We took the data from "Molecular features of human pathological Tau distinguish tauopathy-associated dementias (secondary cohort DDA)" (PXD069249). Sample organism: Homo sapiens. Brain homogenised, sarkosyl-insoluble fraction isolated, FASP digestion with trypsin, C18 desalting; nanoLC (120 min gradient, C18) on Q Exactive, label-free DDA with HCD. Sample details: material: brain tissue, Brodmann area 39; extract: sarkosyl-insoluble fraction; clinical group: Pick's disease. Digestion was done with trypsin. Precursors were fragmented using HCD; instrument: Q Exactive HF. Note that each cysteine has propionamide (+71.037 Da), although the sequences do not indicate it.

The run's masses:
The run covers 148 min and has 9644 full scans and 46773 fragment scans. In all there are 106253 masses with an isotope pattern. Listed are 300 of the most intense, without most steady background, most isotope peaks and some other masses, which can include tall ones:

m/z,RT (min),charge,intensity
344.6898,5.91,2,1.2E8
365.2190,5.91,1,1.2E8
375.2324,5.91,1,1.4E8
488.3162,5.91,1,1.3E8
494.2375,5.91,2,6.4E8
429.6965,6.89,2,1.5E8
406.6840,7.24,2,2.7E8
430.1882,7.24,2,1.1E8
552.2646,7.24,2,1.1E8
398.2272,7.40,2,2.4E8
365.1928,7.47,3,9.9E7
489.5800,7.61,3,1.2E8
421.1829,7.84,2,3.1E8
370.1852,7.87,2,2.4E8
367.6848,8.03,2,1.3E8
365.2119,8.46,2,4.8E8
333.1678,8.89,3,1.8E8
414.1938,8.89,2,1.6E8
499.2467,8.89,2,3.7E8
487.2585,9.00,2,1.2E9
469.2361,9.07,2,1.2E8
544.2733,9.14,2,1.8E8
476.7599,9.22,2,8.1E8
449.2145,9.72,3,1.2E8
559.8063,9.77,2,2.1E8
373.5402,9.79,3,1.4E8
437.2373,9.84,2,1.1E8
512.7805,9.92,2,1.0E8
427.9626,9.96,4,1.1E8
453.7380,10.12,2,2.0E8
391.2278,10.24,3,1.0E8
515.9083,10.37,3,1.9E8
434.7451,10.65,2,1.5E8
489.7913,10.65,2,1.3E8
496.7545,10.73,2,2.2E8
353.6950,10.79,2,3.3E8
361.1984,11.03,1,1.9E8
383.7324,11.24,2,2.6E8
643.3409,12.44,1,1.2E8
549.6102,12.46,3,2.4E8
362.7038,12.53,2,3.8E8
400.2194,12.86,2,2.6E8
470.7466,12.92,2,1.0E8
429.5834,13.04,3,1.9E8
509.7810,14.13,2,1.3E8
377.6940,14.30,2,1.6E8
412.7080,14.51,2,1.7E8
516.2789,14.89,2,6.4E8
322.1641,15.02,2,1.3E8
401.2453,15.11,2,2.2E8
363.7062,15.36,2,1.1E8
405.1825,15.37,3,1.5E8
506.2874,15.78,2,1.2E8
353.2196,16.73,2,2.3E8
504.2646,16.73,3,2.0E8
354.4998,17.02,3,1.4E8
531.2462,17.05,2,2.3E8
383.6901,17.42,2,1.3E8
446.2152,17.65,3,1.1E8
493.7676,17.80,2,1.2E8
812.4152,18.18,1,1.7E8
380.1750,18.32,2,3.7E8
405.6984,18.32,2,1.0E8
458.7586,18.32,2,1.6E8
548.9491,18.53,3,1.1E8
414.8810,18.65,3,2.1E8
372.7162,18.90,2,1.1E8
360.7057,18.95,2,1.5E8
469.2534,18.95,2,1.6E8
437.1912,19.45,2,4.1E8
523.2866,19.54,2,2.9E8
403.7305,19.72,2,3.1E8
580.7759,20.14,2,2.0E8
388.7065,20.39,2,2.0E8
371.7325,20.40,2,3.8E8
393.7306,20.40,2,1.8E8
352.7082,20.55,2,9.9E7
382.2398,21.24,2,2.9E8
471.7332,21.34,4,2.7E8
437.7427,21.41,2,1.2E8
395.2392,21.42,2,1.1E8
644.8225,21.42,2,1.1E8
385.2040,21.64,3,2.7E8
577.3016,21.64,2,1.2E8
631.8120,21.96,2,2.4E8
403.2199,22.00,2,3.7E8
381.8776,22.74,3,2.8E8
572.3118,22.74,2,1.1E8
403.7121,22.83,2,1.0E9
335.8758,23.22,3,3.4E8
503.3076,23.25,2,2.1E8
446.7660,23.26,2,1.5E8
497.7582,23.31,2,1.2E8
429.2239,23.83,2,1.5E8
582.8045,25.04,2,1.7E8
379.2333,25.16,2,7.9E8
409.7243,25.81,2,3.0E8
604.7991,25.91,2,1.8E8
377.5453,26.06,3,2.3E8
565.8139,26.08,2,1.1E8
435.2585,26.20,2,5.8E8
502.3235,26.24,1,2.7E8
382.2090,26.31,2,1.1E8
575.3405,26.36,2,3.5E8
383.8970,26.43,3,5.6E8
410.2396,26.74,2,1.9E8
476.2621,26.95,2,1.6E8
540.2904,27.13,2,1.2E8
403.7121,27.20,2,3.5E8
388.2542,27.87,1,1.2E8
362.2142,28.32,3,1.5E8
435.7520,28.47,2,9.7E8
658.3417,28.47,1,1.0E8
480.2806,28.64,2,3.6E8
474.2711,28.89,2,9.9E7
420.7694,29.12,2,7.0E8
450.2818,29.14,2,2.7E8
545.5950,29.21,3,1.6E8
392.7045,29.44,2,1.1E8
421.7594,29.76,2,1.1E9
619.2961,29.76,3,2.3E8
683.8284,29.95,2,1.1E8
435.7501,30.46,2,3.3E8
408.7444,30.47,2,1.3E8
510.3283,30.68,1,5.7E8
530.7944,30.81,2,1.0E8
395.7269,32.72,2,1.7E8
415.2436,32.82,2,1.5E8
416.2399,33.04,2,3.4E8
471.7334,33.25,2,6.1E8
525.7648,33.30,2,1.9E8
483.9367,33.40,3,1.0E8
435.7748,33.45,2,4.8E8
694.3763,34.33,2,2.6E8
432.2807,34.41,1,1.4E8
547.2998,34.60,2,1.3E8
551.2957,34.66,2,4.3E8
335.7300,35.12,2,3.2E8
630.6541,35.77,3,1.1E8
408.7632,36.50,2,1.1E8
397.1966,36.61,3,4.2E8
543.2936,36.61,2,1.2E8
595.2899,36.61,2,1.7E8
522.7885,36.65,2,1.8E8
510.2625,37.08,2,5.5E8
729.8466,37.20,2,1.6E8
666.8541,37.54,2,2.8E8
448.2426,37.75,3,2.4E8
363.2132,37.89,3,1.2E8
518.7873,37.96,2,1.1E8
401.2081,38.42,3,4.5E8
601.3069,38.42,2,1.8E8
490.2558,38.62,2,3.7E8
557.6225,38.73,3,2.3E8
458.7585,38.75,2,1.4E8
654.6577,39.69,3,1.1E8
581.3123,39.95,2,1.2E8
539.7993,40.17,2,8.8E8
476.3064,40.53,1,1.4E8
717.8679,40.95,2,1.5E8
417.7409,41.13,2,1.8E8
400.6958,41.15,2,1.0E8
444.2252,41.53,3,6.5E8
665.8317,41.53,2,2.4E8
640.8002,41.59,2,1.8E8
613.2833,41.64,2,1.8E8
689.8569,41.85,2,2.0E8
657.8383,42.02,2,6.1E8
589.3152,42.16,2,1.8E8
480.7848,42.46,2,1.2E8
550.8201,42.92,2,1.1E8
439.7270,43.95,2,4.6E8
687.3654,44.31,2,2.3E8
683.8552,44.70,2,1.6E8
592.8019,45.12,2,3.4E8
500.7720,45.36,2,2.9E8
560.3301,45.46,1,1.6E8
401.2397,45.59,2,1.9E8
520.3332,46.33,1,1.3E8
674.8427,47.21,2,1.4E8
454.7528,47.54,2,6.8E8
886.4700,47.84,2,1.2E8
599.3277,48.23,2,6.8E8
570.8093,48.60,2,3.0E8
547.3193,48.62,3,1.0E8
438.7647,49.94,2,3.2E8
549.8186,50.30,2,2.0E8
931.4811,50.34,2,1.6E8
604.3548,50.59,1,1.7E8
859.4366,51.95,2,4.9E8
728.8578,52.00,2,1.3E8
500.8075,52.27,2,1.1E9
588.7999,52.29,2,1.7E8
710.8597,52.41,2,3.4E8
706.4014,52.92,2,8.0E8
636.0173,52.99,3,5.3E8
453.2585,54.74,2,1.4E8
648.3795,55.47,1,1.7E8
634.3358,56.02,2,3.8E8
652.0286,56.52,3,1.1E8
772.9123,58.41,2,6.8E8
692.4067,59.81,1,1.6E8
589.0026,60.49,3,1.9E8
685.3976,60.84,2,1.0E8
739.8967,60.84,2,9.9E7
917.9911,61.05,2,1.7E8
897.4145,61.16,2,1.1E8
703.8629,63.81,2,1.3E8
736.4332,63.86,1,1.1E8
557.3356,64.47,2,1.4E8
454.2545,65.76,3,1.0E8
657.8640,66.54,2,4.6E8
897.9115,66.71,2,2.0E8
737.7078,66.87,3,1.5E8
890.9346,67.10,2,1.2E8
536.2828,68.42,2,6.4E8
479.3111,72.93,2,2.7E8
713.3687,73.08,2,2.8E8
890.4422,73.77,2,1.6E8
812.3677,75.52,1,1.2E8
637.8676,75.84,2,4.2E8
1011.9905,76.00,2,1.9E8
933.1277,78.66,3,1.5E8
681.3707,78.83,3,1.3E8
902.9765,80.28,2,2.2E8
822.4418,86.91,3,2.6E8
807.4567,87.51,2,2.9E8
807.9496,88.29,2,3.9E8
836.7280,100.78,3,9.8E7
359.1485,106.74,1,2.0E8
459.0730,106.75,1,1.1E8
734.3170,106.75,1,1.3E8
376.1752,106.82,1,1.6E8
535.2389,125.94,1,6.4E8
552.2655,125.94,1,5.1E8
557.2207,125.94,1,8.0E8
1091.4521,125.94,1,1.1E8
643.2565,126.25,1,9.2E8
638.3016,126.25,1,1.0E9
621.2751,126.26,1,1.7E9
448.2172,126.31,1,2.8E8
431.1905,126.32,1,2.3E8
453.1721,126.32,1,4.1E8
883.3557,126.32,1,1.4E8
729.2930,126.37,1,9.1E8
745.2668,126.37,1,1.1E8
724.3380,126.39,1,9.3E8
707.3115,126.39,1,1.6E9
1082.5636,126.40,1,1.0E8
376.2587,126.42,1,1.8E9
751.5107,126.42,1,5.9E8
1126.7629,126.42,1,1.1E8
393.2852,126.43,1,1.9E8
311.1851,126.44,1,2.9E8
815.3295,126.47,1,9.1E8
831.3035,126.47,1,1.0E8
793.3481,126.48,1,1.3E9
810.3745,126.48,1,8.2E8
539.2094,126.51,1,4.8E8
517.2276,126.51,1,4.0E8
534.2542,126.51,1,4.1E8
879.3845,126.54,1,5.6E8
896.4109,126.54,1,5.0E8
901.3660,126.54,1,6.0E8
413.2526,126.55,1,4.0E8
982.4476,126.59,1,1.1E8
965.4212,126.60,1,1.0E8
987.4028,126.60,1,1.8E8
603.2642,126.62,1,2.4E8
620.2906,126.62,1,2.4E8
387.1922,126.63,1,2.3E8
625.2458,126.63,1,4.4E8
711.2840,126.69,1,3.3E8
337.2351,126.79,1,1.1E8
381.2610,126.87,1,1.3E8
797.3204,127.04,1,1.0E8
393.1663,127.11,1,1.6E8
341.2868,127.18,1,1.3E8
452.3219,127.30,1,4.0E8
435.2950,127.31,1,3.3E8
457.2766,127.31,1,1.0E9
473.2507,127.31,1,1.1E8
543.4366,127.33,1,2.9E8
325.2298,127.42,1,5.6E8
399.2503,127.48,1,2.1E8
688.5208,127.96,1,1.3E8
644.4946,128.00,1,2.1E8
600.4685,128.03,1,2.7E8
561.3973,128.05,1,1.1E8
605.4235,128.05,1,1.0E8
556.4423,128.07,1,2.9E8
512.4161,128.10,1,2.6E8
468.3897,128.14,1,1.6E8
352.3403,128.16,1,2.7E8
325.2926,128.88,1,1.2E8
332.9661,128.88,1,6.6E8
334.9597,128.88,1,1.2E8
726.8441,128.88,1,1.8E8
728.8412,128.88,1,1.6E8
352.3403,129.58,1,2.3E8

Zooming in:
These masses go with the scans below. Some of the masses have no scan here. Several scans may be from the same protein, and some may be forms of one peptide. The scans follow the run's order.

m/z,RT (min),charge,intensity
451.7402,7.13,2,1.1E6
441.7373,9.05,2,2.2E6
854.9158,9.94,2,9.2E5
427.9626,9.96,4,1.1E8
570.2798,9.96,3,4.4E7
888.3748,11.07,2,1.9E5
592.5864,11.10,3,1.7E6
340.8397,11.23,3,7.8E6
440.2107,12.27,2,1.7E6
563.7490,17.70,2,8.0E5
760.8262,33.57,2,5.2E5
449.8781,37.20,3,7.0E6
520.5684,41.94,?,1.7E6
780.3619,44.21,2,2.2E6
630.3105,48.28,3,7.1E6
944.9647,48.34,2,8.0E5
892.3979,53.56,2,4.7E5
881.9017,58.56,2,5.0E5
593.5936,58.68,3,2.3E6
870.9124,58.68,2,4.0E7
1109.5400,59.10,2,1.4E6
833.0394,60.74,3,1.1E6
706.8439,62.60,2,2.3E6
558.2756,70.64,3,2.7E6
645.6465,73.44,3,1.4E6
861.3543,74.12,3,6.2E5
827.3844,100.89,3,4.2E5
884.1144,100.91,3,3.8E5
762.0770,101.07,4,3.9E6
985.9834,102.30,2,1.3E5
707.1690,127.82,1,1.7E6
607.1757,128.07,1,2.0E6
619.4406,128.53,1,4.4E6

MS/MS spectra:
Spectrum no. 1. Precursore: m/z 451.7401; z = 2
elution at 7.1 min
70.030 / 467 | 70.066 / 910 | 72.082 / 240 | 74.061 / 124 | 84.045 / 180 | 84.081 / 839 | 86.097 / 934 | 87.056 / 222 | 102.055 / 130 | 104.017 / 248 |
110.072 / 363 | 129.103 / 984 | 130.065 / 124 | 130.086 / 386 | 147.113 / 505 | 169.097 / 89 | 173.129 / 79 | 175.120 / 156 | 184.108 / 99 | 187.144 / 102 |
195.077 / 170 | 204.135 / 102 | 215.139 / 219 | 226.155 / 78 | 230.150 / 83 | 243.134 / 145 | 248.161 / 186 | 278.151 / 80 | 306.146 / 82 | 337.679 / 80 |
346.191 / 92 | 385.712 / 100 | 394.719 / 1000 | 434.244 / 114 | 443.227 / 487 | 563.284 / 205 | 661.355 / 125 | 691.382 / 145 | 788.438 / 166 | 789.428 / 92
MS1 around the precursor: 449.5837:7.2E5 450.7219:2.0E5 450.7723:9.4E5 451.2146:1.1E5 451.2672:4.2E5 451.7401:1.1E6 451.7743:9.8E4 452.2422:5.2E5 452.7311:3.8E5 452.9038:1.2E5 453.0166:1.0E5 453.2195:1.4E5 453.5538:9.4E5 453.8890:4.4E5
Assignments:
y6²⁺	394.719
y1-H2O	129.103
immonium P	70.066
immonium K-NH3	84.081
y1	147.113
precursor-NH3²⁺	443.227
y1-NH3	130.086
a1	87.056
y4	563.284
y2	248.161
immonium E-H2O	84.045
b2-NH3	195.077
y6	788.438
y5	691.382
immonium E	102.055
immonium T	74.061
y3	434.244
y6-H2O²⁺	385.712
a2	184.108
y5²⁺	346.191
y2-H2O	230.150
y5-NH3²⁺	337.679
PK internal	226.155
Best match: NPKEWTK
Match probability: 0.99
Source protein: Glycogen phosphorylase, brain form (PYGB, P11216)

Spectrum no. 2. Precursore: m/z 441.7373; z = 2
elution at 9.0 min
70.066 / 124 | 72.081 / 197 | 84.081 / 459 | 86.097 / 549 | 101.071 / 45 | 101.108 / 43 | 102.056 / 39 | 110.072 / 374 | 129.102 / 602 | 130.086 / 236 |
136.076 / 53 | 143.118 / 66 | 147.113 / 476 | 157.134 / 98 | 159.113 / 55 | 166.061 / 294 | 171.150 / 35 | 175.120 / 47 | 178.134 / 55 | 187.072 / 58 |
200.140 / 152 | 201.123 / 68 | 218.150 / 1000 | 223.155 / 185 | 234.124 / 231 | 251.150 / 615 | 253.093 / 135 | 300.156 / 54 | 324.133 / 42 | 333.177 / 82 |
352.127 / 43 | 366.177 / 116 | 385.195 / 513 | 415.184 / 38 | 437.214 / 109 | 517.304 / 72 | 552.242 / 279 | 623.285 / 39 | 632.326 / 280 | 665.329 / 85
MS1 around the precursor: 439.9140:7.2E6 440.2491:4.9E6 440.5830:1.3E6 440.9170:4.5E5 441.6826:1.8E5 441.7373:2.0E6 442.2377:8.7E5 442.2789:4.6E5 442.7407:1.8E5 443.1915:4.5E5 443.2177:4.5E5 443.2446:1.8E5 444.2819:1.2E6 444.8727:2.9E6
Assignments:
y2	218.150
b2	251.150
y1-H2O	129.102
immonium L/I	86.097
y7²⁺	385.195
y1	147.113
immonium K-NH3	84.081
immonium H	110.072
y6	632.326
y1-NH3	130.086
a2	223.155
y2-H2O	200.140
HD internal	253.093
b3	366.177
b4	437.214
b6	665.329
y3	333.177
y5	517.304
y2-NH3	201.123
DA internal	187.072
DAL internal	300.156
immonium K	101.108
HDA internal	324.133
DALD internal	415.184
Best match: LHDALDAK
Match probability: 0.99
Source protein: Fumarate hydratase, mitochondrial (FH, P07954)

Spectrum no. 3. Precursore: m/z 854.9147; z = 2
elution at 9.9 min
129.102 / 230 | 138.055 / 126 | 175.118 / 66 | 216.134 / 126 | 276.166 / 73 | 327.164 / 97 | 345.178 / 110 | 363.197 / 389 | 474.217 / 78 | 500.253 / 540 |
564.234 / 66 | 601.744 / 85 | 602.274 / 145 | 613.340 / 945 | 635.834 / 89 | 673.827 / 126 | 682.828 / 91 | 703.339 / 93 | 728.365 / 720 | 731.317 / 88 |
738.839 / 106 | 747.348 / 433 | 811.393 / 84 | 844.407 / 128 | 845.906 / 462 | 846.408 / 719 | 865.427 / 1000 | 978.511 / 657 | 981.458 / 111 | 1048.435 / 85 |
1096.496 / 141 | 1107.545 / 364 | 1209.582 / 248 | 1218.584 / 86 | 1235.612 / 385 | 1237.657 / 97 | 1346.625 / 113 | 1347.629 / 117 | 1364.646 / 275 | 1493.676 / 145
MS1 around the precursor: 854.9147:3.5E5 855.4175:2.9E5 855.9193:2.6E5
Assignments:
y7	865.427
y5	613.340
y6	728.365
precursor-NH3²⁺	846.408
y8	978.511
y4	500.253
precursor-H2O²⁺	845.906
y12²⁺	747.348
y3	363.197
y10	1235.612
y9	1107.545
y11	1364.646
b10	1209.582
b5	602.274
y12	1493.676
b9	1096.496
b7	844.407
b2	216.134
b11²⁺	673.827
y11-NH3	1347.629
b11	1346.625
b8	981.458
b3	345.178
y12-NH3²⁺	738.839
b3-H2O	327.164
y11²⁺	682.828
b6	731.317
y10-NH3	1218.584
y13²⁺	811.393
b4	474.217
y2	276.166
y1	175.118
Best match: SKEEQELHDIHSTR
Match probability: 0.99
Source protein: Neuronal membrane glycoprotein M6-a (GPM6A, P51674)

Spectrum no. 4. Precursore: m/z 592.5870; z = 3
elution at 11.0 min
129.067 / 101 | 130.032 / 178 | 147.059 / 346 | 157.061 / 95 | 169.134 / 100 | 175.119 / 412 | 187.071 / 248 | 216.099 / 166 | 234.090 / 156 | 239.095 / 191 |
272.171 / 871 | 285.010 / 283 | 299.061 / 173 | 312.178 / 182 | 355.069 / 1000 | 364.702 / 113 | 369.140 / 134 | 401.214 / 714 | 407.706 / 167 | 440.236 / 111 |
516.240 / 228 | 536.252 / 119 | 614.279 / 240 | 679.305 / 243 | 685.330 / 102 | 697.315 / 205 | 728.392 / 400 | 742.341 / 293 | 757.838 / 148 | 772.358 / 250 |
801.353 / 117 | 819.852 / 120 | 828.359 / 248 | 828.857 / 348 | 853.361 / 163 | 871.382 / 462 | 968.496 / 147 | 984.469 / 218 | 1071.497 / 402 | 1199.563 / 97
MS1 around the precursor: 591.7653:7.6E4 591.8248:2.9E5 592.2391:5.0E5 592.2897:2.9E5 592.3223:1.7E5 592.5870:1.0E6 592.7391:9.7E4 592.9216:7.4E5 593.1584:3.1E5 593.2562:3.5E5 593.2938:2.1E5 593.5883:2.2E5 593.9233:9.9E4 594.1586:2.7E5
Assignments:
y6	871.382
y1	175.119
y8	1071.497
a1	147.059
y5	742.341
y4	614.279
y7	984.469
y2	312.178
a2	234.090
y12²⁺	757.838
y8²⁺	536.252
y13²⁺	801.353
y3	440.236
y9	1199.563
Best match: CSGEEQSLEQCQHR
Match probability: 0.99
Source protein: CD5 antigen-like (CD5L, O43866)

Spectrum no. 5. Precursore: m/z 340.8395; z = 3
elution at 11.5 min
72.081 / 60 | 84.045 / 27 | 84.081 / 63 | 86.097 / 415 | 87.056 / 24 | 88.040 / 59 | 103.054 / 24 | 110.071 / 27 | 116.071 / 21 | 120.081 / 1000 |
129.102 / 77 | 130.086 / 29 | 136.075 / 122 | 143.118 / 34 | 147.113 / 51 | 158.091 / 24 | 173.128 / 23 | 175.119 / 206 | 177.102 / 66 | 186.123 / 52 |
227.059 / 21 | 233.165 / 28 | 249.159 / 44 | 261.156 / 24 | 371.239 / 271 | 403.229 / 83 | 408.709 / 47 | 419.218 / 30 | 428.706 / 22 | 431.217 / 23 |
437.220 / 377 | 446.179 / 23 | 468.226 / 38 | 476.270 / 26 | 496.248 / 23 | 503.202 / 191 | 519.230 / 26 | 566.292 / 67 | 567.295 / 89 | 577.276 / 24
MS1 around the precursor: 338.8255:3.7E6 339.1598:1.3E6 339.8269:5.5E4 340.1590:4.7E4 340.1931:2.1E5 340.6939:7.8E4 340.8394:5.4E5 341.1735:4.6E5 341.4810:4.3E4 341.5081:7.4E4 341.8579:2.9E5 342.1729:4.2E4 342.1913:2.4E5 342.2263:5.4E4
Assignments:
immonium F	120.081
y7²⁺	437.220
y3	371.239
y1	175.119
GCRD internal	503.202
a2	177.102
immonium V	72.081
immonium D	88.040
y3²⁺	186.123
y6²⁺	408.709
y1-NH3	158.091
CRD internal	446.179
y7-NH3²⁺	428.706
Best match: FGCRDPVR
Match probability: 0.99
Source protein: Glycogen phosphorylase, brain form (PYGB, P11216) (or a close relative)

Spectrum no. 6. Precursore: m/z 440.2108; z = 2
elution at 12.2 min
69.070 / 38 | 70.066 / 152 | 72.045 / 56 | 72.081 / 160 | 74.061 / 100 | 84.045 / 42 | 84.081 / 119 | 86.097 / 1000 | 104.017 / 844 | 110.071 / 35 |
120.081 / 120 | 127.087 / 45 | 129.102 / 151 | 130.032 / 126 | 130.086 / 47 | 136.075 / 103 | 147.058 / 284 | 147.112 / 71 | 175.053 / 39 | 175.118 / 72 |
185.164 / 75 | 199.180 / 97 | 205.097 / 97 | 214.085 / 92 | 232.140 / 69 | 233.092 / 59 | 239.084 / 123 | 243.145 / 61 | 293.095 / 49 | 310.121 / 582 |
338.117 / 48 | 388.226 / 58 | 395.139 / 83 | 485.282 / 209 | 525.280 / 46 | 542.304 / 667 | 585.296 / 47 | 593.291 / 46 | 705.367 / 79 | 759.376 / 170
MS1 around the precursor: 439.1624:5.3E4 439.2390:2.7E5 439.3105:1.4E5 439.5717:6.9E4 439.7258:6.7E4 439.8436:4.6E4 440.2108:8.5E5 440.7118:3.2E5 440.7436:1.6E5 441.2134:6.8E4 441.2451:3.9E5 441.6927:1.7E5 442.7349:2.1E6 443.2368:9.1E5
Assignments:
y6	542.304
a2	310.121
a1	147.058
y5	485.282
immonium V	72.081
immonium P	70.066
immonium Y	136.075
b3	395.139
y7	705.367
y1	175.118
y2	232.140
y5²⁺	243.145
y4	388.226
b2	338.117
y6-NH3	525.280
Best match: CYGPGVGR
Match probability: 0.99
Source protein: CD5 antigen-like (CD5L, O43866)

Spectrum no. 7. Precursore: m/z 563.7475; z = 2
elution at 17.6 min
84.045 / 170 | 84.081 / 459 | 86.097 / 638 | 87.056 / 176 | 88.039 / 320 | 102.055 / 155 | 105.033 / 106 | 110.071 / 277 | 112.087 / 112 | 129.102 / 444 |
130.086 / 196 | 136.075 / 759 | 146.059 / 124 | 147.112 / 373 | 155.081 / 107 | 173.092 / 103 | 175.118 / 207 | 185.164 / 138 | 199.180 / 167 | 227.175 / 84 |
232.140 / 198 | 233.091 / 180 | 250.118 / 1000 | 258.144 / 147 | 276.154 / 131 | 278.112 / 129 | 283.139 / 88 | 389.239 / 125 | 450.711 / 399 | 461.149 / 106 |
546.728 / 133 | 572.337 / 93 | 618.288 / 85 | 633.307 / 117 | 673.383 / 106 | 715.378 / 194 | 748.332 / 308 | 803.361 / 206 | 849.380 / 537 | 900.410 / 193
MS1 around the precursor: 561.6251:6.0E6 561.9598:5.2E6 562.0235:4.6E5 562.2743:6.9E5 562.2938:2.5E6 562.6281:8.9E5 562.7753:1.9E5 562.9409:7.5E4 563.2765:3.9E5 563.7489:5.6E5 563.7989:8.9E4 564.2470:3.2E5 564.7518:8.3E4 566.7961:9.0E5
Assignments: -
Best match: none found

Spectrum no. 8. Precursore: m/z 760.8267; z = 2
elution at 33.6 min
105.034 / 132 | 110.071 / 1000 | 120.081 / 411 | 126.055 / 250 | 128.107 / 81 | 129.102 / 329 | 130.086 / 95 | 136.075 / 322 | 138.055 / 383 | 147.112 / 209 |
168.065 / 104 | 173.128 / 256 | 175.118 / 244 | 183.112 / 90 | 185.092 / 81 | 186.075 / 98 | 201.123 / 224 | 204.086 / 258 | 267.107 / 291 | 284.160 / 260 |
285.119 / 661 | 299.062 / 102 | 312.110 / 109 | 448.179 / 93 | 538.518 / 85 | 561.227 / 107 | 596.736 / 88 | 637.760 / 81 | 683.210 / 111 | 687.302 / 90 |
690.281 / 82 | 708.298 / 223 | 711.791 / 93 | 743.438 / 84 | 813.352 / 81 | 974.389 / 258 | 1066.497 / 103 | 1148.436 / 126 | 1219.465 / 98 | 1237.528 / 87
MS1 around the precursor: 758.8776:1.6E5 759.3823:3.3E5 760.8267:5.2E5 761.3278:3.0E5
Assignments:
immonium H	110.071
y2	285.119
immonium F	120.081
y2-H2O	267.107
b3-H2O	284.160
y7	974.389
a2	173.128
b2	201.123
y5	708.298
y8	1148.436
CH internal	312.110
y4	561.227
y9	1219.465
b2-H2O	183.112
b11²⁺	687.302
y5-H2O	690.281
b7	813.352
Best match: VTTACHEFFEHE
Match probability: 0.99
Source protein: Protein S100-B (S100B, P04271)

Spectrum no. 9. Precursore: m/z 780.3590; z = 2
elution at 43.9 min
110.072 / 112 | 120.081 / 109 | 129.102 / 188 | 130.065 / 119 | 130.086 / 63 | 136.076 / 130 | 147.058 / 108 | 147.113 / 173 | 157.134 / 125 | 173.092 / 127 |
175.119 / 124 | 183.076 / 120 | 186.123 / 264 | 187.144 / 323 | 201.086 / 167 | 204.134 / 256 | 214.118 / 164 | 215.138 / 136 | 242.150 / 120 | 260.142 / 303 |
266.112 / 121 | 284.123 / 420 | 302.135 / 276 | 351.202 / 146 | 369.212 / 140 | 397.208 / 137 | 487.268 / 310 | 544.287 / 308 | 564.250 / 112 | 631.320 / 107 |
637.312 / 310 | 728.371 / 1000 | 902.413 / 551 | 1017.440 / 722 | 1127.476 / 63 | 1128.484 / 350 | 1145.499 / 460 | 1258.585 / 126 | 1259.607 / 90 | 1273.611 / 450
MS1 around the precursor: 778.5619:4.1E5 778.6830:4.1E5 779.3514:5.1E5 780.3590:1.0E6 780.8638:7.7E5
Assignments:
y7	728.371
y9	1017.440
y8	902.413
y10	1145.499
b3-H2O	284.123
y10-NH3	1128.484
TL-CO internal	187.144
y4	487.268
y5	544.287
b3	302.135
y2-H2O	186.123
y2	204.134
y1-H2O	129.102
y1	147.113
b2	201.086
b4-H2O	397.208
TL internal	215.138
a2	173.092
y11	1258.585
b2-H2O	183.076
LQ internal	242.150
y10-H2O²⁺	564.250
y6	631.320
y1-NH3	130.086
Best match: EATLQDCPSGPWGK
Match probability: 0.99
Source protein: CD5 antigen-like (CD5L, O43866)

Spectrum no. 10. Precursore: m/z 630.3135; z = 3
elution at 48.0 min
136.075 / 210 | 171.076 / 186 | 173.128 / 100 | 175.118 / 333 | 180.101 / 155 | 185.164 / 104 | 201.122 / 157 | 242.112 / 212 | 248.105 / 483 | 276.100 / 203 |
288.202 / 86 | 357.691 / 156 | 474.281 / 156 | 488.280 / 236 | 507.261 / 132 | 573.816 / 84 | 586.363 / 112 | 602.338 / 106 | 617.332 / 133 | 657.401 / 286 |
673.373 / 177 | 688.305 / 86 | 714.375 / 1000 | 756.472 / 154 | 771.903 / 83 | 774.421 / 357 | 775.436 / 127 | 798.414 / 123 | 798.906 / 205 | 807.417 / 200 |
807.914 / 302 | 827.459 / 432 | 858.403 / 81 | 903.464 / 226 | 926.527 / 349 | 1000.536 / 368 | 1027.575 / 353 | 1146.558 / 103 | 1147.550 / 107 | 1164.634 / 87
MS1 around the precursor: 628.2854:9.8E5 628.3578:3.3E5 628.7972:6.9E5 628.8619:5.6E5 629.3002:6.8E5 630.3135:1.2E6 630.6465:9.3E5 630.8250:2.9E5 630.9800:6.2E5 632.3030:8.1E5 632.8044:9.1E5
Assignments:
y6	714.375
a2	248.105
y7	827.459
y9	1027.575
y8	926.527
y1	175.118
y14²⁺+i	807.914
y4	488.280
immonium Y	136.075
y14-NH3²⁺	798.906
b2	276.100
y14²⁺	807.417
TV internal	201.122
y6²⁺	357.691
y14-H2O²⁺	798.414
TV-CO internal	173.128
y10	1164.634
y10-H2O²⁺	573.816
y13²⁺	771.903
Best match: TCAYTNHTVLPEALER
Match probability: 0.99
Source protein: Glycogen phosphorylase, brain form (PYGB, P11216) (or a close relative)
Probably co-isolated: LM(+15.99)DEVAGIVAAR (2+, m/z 630.83): y6 586.363, y7 657.401, y8 756.472, y10 1000.536

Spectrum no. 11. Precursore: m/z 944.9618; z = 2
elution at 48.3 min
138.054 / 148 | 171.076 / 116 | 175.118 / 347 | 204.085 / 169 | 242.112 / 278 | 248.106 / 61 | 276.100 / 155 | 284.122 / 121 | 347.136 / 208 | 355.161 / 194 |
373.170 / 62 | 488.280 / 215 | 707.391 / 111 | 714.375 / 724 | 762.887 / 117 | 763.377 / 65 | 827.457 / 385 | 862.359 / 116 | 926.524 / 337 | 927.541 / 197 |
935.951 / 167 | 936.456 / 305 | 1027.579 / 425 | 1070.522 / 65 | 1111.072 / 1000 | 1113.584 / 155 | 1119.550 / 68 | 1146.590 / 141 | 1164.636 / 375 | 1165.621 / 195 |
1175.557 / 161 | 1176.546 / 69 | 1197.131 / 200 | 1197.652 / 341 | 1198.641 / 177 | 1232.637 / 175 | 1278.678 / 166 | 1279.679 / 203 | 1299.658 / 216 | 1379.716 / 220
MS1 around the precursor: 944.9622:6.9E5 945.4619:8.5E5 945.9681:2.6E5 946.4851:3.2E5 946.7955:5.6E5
Same neutral mass as scan 10, at another charge and at about the same time. Shared peaks include that scan's b2, y1, y4, y6, y7, y8, y9 and y10.
Assignments:
y6	714.375
y9	1027.579
y7	827.457
y10	1164.636
y1	175.118
y8	926.524
precursor-NH3²⁺	936.456
y12	1379.716
y4	488.280
b3	347.136
y11+i	1279.679
precursor-H2O²⁺	935.951
y11	1278.678
b10	1175.557
b2	276.100
y13-H2O²⁺	762.887
b7	862.359
y13-NH3²⁺	763.377
a2	248.106
Best match: TCAYTNHTVLPEALER
Match probability: 0.99
Source protein: Glycogen phosphorylase, brain form (PYGB, P11216) (or a close relative)

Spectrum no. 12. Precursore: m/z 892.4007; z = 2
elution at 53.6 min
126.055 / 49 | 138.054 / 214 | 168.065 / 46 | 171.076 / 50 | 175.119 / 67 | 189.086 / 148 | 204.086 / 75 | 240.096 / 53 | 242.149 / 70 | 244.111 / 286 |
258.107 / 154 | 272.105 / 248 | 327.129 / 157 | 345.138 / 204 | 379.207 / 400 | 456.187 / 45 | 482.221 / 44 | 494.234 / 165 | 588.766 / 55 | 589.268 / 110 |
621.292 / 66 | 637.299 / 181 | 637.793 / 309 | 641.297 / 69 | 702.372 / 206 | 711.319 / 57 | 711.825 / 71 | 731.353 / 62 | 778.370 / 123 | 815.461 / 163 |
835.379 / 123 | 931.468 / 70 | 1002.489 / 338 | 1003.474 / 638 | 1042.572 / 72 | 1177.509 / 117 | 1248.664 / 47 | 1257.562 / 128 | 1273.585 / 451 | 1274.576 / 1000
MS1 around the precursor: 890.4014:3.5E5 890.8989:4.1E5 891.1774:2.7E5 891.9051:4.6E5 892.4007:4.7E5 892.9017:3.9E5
Assignments:
y11	1274.576
y9	1003.474
y3	379.207
y11²⁺	637.793
PC-CO internal	244.111
PC internal	272.105
b4-H2O	345.138
y4	494.234
b3-H2O	258.107
b2	189.086
y11-NH3	1257.562
y6	778.370
y7	835.379
y10	1177.509
y10²⁺	589.268
y12²⁺+i	711.825
y5	641.297
y1	175.119
y12²⁺	711.319
b2-H2O	171.076
Best match: STSSFPCPAGHFN(+0.98)GFR
Match probability: 0.99
Source protein: Galectin-3-binding protein (LGALS3BP, Q08380)

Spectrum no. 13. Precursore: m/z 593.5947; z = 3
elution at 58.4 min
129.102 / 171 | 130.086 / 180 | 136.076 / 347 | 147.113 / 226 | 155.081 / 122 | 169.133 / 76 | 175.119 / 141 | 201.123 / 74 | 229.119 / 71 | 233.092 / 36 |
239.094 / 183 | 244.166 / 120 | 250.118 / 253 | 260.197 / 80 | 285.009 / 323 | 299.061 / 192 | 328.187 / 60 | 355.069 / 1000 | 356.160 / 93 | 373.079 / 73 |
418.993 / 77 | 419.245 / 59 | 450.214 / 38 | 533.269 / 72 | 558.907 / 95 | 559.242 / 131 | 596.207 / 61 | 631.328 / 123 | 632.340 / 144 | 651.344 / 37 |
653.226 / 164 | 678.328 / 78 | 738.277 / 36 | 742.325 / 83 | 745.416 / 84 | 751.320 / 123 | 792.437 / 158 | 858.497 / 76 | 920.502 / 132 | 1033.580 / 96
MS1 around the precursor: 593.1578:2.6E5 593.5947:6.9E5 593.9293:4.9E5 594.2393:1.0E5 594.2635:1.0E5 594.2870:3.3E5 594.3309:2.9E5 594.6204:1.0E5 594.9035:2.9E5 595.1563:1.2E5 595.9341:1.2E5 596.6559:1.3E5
Assignments:
immonium Y	136.076
a2	250.118
y1	147.113
y1-NH3	130.086
y1-H2O	129.102
y13²⁺	751.320
y6	742.325
y2	260.197
Best match: NYTDEAIETDDLTIK + a calcium ion in place of two protons (+37.947 Da) (site open)
Match probability: 0.40
Source protein: Proteasome subunit alpha type-7 (PSMA7, O14818), if the peptide is right

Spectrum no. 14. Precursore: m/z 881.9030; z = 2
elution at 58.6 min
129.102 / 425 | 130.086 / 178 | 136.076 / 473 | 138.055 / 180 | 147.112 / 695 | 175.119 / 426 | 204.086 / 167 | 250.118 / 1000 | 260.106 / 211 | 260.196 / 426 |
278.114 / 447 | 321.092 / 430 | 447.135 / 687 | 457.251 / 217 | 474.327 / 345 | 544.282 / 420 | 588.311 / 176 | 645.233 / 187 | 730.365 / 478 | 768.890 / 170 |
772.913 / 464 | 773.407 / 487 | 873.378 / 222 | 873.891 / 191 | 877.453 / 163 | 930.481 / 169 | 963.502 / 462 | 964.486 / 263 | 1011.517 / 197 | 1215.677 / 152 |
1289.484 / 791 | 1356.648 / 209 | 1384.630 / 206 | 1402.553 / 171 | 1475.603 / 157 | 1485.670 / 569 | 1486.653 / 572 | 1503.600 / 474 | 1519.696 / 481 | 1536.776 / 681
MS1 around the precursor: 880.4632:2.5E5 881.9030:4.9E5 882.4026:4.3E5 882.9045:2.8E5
Assignments:
a2	250.118
b11	1289.484
y1	147.112
y13	1485.670
b13	1503.600
immonium Y	136.076
b2	278.114
y2	260.196
y1-H2O	129.102
y4	474.327
precursor-NH3²⁺	873.378
b2-H2O	260.106
y12	1384.630
y1-NH3	130.086
b12	1402.553
a13	1475.603
Best match: NYTDEAIETDDLTIK and a sodium ion in place of a proton (+21.982 Da), position not fixed by the fragments
Match probability: 0.40
Source protein: Proteasome subunit alpha type-7 (PSMA7, O14818), if the peptide is right

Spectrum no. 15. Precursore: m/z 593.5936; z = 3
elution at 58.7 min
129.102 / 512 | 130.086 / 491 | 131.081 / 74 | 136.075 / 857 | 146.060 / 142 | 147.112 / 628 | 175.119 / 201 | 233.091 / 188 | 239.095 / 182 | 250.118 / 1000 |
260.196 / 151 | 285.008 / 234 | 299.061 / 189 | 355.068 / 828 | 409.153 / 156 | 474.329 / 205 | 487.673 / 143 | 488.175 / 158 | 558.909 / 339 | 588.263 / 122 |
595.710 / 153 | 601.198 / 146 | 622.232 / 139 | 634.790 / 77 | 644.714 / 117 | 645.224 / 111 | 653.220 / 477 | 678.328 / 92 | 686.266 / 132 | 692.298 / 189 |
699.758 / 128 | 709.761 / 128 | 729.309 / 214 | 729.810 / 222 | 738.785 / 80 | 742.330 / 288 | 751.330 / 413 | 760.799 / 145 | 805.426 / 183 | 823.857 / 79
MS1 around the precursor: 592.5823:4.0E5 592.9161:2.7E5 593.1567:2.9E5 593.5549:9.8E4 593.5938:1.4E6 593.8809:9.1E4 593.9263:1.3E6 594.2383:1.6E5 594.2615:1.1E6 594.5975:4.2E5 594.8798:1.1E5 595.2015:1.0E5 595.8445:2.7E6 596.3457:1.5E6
Assignments:
a2	250.118
immonium Y	136.075
y1	147.112
y1-H2O	129.102
y1-NH3	130.086
y13²⁺	751.330
y13-H2O²⁺	742.330
y4	474.329
y12-NH3²⁺	692.298
y7	805.426
y2	260.196
y14-H2O²⁺	823.857
Best match: NYTDEAIETDDLTIK with a calcium ion in place of two protons (+37.947 Da); the site is not settled
Match probability: 0.40
Source protein: Proteasome subunit alpha type-7 (PSMA7, O14818), if the peptide is right

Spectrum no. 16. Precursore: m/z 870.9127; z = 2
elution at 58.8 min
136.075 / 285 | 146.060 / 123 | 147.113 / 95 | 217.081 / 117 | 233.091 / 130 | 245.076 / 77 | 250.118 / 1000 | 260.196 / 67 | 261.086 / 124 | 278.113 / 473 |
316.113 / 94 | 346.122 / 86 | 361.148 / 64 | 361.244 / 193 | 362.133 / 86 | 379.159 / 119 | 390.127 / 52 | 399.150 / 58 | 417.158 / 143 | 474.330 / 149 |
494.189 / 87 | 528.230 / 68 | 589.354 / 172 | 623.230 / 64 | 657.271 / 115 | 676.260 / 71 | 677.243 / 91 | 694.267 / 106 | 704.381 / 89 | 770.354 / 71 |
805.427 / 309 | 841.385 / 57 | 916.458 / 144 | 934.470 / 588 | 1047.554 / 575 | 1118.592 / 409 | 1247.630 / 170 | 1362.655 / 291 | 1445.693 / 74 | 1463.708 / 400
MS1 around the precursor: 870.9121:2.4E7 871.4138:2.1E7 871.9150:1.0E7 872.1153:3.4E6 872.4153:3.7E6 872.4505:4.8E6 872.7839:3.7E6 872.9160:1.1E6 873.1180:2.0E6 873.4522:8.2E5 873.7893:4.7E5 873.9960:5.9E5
Assignments:
a2	250.118
y8	934.470
y9	1047.554
b2	278.113
y10	1118.592
y13	1463.708
y7	805.427
y12	1362.655
immonium Y	136.075
y3	361.244
y5	589.354
y11	1247.630
y4	474.330
y8-H2O	916.458
TDEA internal	417.158
b2-NH3	261.086
b3	379.159
TD internal	217.081
b6	694.267
y1	147.113
DEA internal	316.113
b6-NH3	677.243
y6	704.381
b4	494.189
TDE internal	346.122
b3-NH3	362.133
DE internal	245.076
y13-H2O	1445.693
b6-H2O	676.260
y2	260.196
b5	623.230
b3-H2O	361.148
Best match: NYTDEAIETDDLTIK
Match probability: 0.99
Source protein: Proteasome subunit alpha type-7 (PSMA7, O14818)

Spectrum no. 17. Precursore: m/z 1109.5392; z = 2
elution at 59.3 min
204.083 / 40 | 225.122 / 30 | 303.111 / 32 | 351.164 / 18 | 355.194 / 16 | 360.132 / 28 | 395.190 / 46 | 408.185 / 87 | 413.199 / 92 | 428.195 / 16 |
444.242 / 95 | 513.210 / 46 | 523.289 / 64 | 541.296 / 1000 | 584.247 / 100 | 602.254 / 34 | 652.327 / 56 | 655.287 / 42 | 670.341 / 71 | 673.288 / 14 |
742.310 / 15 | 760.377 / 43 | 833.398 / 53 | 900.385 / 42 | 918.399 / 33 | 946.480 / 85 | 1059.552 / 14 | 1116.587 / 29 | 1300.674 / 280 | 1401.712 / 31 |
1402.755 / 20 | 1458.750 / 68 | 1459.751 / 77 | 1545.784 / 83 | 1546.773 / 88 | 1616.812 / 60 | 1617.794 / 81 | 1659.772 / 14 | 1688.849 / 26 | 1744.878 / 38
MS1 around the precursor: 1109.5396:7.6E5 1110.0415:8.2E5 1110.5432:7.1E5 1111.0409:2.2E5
Assignments:
y5	541.296
y12	1300.674
b6-H2O	584.247
y4	444.242
y8	946.480
y15	1545.784
y14+i	1459.751
y6	670.341
y14	1458.750
y5-H2O	523.289
y16	1616.812
y6-H2O	652.327
y7	833.398
b5-H2O	513.210
EPPA internal	395.190
b10-H2O	900.385
b7-H2O	655.287
y18	1744.878
b6	602.254
b10	918.399
CGA internal	303.111
y13	1401.712
b2-H2O	225.122
y10	1116.587
GCGA internal	360.132
PSGI internal	355.194
b8-H2O	742.310
b7	673.288
b17-H2O	1659.772
y9	1059.552
Best match: ELGCGAASGTPSGILYEPPAEK
Match probability: 0.99
Source protein: CD5 antigen-like (CD5L, O43866)

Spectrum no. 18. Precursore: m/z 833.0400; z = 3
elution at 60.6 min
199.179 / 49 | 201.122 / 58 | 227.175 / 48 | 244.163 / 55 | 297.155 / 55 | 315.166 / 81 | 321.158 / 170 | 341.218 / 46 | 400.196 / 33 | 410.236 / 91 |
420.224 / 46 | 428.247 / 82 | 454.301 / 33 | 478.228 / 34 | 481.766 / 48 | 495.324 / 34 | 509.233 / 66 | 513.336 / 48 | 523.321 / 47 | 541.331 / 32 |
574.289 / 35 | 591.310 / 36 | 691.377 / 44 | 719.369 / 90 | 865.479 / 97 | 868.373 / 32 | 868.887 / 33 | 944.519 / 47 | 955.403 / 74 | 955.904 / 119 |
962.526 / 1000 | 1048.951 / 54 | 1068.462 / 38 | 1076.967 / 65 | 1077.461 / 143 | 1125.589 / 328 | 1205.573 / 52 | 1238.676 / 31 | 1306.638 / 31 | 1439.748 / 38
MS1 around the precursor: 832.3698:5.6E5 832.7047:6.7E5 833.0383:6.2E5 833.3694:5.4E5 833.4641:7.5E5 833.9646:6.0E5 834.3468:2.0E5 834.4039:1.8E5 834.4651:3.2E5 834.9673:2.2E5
Assignments:
y2	321.158
y18²⁺+i	1077.461
y15²⁺+i	955.904
y15²⁺	955.403
y18²⁺	1076.967
y10	1205.573
y3	420.224
y18-NH3²⁺	1068.462
b4	400.196
y14²⁺	868.373
Best match: GVWGSVCDDNWGEKEDQVVCK picked at isotope +2
Match probability: 0.90
Source protein: CD5 antigen-like (CD5L, O43866)

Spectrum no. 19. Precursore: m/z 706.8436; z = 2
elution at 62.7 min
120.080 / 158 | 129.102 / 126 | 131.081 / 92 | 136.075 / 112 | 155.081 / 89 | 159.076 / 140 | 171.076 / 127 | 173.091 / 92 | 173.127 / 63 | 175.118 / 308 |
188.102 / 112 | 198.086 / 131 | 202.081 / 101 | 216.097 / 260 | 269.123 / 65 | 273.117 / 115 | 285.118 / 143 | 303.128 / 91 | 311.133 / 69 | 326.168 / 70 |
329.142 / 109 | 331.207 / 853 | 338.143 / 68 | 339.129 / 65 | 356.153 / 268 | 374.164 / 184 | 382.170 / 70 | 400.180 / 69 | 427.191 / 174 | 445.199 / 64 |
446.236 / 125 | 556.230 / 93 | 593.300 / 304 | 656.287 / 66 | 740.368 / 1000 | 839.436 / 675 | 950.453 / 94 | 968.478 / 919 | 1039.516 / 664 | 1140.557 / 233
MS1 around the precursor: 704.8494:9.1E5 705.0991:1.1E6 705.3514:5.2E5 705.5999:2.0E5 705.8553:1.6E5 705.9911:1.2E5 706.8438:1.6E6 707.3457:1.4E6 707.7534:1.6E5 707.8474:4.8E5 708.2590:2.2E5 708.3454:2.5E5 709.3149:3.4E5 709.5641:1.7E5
Assignments:
y6	740.368
y8	968.478
y3	331.207
y7	839.436
y9	1039.516
y1	175.118
y5	593.300
b4-H2O	356.153
NT internal	216.097
y10	1140.557
b4	374.164
b5-H2O	427.191
immonium F	120.080
SNT-H2O internal	285.118
b2	159.076
NT-H2O internal	198.086
y4	446.236
b3	273.117
NT-CO internal	188.102
SN internal	202.081
b6-H2O	556.230
a2	131.081
TA internal	173.091
SNT internal	303.128
TA-H2O internal	155.081
b7-NH3	656.287
b5	445.199
Best match: ASNTAEVFFDGVR
Match probability: 0.99
Source protein: Very long-chain specific acyl-CoA dehydrogenase, mitochondrial (ACADVL, P49748)

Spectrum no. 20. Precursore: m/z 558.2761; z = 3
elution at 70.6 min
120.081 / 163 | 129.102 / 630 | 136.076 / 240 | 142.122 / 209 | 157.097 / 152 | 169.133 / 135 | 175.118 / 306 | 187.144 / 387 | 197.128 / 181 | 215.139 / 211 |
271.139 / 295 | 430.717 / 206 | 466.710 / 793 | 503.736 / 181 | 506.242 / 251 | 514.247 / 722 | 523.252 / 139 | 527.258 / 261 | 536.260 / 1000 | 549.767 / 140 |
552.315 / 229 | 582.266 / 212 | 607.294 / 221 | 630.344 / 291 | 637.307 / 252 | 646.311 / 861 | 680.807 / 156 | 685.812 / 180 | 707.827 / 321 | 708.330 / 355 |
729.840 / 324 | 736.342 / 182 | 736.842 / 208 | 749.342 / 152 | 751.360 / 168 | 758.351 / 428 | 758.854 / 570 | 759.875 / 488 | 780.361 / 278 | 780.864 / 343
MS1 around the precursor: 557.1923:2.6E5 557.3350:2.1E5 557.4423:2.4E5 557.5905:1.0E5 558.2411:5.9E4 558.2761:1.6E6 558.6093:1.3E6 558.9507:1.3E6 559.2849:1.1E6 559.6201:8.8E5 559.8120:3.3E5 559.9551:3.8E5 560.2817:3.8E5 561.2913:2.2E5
Assignments:
a2	187.144
y13²⁺+i	780.864
y12²⁺	729.840
y1	175.118
y13²⁺	780.361
immonium Y	136.076
y4	552.315
b2	215.139
b2-H2O	197.128
Best match: LTVEDPVTVEYITR + a calcium ion in place of two protons (+37.947 Da) (site open)
Match probability: 0.30
Source protein: Proteasome subunit alpha type-7 (PSMA7, O14818) (or a close relative), if the peptide is right

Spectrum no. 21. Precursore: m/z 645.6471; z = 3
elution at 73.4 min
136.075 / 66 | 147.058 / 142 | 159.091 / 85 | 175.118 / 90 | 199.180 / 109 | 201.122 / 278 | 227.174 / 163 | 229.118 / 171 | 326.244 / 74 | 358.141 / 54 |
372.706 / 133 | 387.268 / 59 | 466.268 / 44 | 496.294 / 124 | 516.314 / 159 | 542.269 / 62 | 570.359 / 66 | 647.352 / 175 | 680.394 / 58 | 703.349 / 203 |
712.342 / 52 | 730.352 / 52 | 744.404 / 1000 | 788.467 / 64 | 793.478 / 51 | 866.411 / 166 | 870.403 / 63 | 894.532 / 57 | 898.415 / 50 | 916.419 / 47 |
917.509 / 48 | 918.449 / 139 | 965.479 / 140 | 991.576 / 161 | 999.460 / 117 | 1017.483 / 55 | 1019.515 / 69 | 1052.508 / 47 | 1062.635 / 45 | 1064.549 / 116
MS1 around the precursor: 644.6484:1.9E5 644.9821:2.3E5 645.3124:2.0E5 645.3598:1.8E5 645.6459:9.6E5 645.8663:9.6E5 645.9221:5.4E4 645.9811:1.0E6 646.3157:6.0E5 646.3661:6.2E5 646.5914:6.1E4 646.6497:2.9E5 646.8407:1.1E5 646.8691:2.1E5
Assignments:
y6	744.404
y5	647.352
y4	516.314
y7	918.449
y6²⁺	372.706
b9-H2O	999.460
y1	175.118
immonium W	159.091
y8	1019.515
b5	542.269
y3	387.268
b9	1017.483
PME internal	358.141
b7	730.352
b7-H2O	712.342
b8-H2O	898.415
b8	916.419
Best match: GTFVHSTWTCPMEVLR
Match probability: 0.99
Source protein: Guanine deaminase (GDA, Q9Y2T3)
Probably co-isolated: DIAPTLTLYVGK (2+, m/z 645.87): b2 229.118, y6 680.394, y7 793.478, y8 894.532, y9 991.576

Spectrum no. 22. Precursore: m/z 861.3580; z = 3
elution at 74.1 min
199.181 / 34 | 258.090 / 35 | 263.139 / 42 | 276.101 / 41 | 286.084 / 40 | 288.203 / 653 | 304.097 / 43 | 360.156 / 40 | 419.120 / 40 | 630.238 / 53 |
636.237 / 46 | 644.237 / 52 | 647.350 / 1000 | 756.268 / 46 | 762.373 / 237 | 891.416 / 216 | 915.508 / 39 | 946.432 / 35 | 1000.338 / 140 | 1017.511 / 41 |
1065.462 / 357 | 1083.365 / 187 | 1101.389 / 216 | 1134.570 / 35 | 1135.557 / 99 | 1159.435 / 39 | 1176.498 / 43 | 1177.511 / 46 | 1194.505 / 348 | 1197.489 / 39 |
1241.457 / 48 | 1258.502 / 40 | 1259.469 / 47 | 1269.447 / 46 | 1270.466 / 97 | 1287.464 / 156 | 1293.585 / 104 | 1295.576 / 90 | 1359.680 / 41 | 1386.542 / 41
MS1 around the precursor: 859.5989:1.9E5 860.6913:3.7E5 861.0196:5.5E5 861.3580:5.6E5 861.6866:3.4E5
Assignments:
y5	647.350
y2	288.203
y8	1065.462
y9	1194.505
y6	762.373
b9	1101.389
y7	891.416
b9-H2O	1083.365
b10	1287.464
b8	1000.338
y10	1293.585
b10²⁺	644.237
a10	1259.469
y9-H2O+i	1177.511
b10-H2O	1269.447
b6	756.268
y9-H2O	1176.498
EC internal	304.097
b11	1386.542
TC internal	276.101
EC-H2O internal	286.084
DPF internal	360.156
CED internal	419.120
TC-H2O internal	258.090
Best match: NTCNHDEDTWVECEDPFDLR picked at isotope +2
Match probability: 0.99
Source protein: CD5 antigen-like (CD5L, O43866)

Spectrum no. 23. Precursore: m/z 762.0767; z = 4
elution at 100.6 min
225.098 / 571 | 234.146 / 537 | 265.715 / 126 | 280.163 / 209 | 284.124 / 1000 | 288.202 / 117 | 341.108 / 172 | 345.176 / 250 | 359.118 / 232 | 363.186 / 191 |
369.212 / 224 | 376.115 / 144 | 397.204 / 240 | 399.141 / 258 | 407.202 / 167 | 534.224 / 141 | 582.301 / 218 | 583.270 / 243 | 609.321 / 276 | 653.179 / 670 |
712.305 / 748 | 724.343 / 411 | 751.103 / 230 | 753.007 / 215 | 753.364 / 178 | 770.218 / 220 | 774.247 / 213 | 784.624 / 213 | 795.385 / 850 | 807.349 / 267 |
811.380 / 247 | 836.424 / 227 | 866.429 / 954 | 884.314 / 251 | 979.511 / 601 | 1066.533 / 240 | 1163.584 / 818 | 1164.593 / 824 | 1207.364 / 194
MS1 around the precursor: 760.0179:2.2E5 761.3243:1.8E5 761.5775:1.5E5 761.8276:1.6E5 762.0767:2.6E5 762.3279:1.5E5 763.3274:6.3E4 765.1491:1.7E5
Assignments: -
Best match: unidentified

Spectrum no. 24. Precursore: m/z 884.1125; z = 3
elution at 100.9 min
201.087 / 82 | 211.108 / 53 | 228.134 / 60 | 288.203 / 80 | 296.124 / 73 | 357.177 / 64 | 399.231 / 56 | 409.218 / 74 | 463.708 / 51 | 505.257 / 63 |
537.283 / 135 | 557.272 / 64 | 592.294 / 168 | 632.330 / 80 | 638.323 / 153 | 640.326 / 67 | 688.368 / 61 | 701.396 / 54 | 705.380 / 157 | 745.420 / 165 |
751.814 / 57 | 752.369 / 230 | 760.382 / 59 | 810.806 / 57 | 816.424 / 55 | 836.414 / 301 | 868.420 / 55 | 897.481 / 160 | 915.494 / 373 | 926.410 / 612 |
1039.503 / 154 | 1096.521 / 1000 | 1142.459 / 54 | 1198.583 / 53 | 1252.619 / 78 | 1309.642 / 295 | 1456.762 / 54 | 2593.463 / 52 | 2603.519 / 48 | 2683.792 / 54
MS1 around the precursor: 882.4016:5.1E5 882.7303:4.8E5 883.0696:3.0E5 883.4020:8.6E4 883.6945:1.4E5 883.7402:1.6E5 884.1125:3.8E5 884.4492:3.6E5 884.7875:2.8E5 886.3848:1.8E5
Assignments:
y9	1096.521
y7	926.410
b9	915.494
y12	1309.642
y6	752.369
b9-H2O	897.481
y8	1039.503
y5	638.323
y4	537.283
y11	1252.619
y3	409.218
ELGG internal	357.177
b6-H2O	557.272
b7	688.368
QV internal	228.134
y16²⁺	868.420
b8	816.424
y7²⁺	463.708
Best match: ELGAFGLQVPSELGGVGLCNTQYAR
Match probability: 0.99
Source protein: Very long-chain specific acyl-CoA dehydrogenase, mitochondrial (ACADVL, P49748)

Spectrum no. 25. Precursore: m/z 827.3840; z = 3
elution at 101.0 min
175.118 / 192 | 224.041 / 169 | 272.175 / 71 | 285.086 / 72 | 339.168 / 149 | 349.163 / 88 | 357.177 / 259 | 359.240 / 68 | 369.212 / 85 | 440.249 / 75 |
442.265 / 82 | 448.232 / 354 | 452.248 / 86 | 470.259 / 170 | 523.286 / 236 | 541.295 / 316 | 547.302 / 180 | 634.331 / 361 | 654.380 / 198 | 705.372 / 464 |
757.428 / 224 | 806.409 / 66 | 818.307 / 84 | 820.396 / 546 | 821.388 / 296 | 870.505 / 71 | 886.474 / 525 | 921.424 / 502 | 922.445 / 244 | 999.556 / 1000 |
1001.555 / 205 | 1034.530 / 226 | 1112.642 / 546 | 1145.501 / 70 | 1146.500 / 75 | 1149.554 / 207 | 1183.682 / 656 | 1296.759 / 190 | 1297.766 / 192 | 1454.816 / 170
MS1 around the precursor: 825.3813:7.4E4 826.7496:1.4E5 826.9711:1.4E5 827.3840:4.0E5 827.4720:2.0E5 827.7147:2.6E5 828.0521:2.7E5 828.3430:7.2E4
Assignments:
y7	820.396
y6	705.372
y5	634.331
y3	448.232
y9	1034.530
y10	1149.554
y1	175.118
y4	547.302
y2	349.163
b10+i	1146.500
b10	1145.501
Best match: GQWGTVCDNLWDLTDASVVCR
Match probability: 0.99
Source protein: Galectin-3-binding protein (LGALS3BP, Q08380)

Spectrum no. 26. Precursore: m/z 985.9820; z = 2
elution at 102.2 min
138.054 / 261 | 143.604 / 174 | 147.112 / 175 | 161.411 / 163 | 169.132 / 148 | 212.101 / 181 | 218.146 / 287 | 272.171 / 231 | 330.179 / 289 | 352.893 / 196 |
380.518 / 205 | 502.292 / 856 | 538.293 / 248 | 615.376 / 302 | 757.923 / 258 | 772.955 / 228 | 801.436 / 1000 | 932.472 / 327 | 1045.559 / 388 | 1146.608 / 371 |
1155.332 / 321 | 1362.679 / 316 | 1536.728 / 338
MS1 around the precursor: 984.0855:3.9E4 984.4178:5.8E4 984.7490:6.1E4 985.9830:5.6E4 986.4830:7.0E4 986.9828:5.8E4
Assignments:
y8	801.436
y5	502.292
y10	1045.559
y11	1146.608
y14	1536.728
y9	932.472
y13	1362.679
y6	615.376
b3-H2O	330.179
y2	218.146
y1	147.112
Best match: FSLSCSETLMGELGNIAK
Match probability: 0.99
Source protein: Guanine deaminase (GDA, Q9Y2T3)

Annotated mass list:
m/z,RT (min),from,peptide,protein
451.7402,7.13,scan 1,NPKEWTK,PYGB
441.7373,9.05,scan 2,LHDALDAK,FH
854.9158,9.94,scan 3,SKEEQELHDIHSTR,GPM6A
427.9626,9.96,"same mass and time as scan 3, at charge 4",SKEEQELHDIHSTR,GPM6A
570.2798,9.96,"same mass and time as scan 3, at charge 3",SKEEQELHDIHSTR,GPM6A
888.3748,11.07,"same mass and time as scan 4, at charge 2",CSGEEQSLEQCQHR,CD5L
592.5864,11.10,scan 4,CSGEEQSLEQCQHR,CD5L
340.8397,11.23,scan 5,FGCRDPVR,PYGB (or a close relative)
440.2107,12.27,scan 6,CYGPGVGR,CD5L
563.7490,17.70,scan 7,unlabelled,-
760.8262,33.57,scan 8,VTTACHEFFEHE,S100B
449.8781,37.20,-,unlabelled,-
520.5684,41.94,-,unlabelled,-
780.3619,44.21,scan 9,EATLQDCPSGPWGK,CD5L
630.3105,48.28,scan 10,TCAYTNHTVLPEALER,PYGB (or a close relative)
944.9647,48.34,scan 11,TCAYTNHTVLPEALER,PYGB (or a close relative)
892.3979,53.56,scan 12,STSSFPCPAGHFN(+0.98)GFR,LGALS3BP
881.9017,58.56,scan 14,NYTDEAIETDDLTIK with a sodium ion in place of a proton (+21.982 Da); the site is not settled (only a guess),"PSMA7, if the peptide is right"
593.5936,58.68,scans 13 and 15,NYTDEAIETDDLTIK with a calcium ion in place of two protons (+37.947 Da); the site is not settled (only a guess),"PSMA7, if the peptide is right"
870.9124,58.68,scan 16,NYTDEAIETDDLTIK,PSMA7
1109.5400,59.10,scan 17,ELGCGAASGTPSGILYEPPAEK,CD5L
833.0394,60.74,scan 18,GVWGSVCDDNWGEKEDQVVCK picked at isotope +2,CD5L
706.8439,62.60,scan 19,ASNTAEVFFDGVR,ACADVL
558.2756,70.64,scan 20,"LTVEDPVTVEYITR, carrying a calcium ion in place of two protons (+37.947 Da) at an undetermined site (only a guess)","PSMA7 (or a close relative), if the peptide is right"
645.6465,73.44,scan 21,GTFVHSTWTCPMEVLR,GDA
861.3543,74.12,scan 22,NTCNHDEDTWVECEDPFDLR picked at isotope +2,CD5L
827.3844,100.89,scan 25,GQWGTVCDNLWDLTDASVVCR,LGALS3BP
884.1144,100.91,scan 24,ELGAFGLQVPSELGGVGLCNTQYAR,ACADVL
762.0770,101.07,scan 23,unlabelled,-
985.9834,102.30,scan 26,FSLSCSETLMGELGNIAK,GDA
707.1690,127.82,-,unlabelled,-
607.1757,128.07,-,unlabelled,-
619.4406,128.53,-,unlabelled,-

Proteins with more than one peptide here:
- Scans 1, 5, 10 and 11: 3 peptides of Glycogen phosphorylase, brain form (PYGB, P11216). These scans cover residues 317-324, 372-387 and 794-800 of its 843 residues. 2 of the peptides could also come from a close relative.
- Scans 4, 6, 9, 17, 18 and 22: 6 peptides of CD5 antigen-like (CD5L, O43866). These scans cover residues 64-85, 212-245, 263-283, 300-307 and 315-328 of its 347 residues.
- Scans 12 and 25: 2 peptides of Galectin-3-binding protein (LGALS3BP, Q08380). These scans cover residues 43-63 and 555-570 of its 585 residues.
- Scans 19 and 24: 2 peptides of Very long-chain specific acyl-CoA dehydrogenase, mitochondrial (ACADVL, P49748). These scans cover residues 138-162 and 304-316 of its 655 residues.
- Scans 21 and 26: 2 peptides of Guanine deaminase (GDA, Q9Y2T3). These scans cover residues 15-30 and 214-231 of its 454 residues.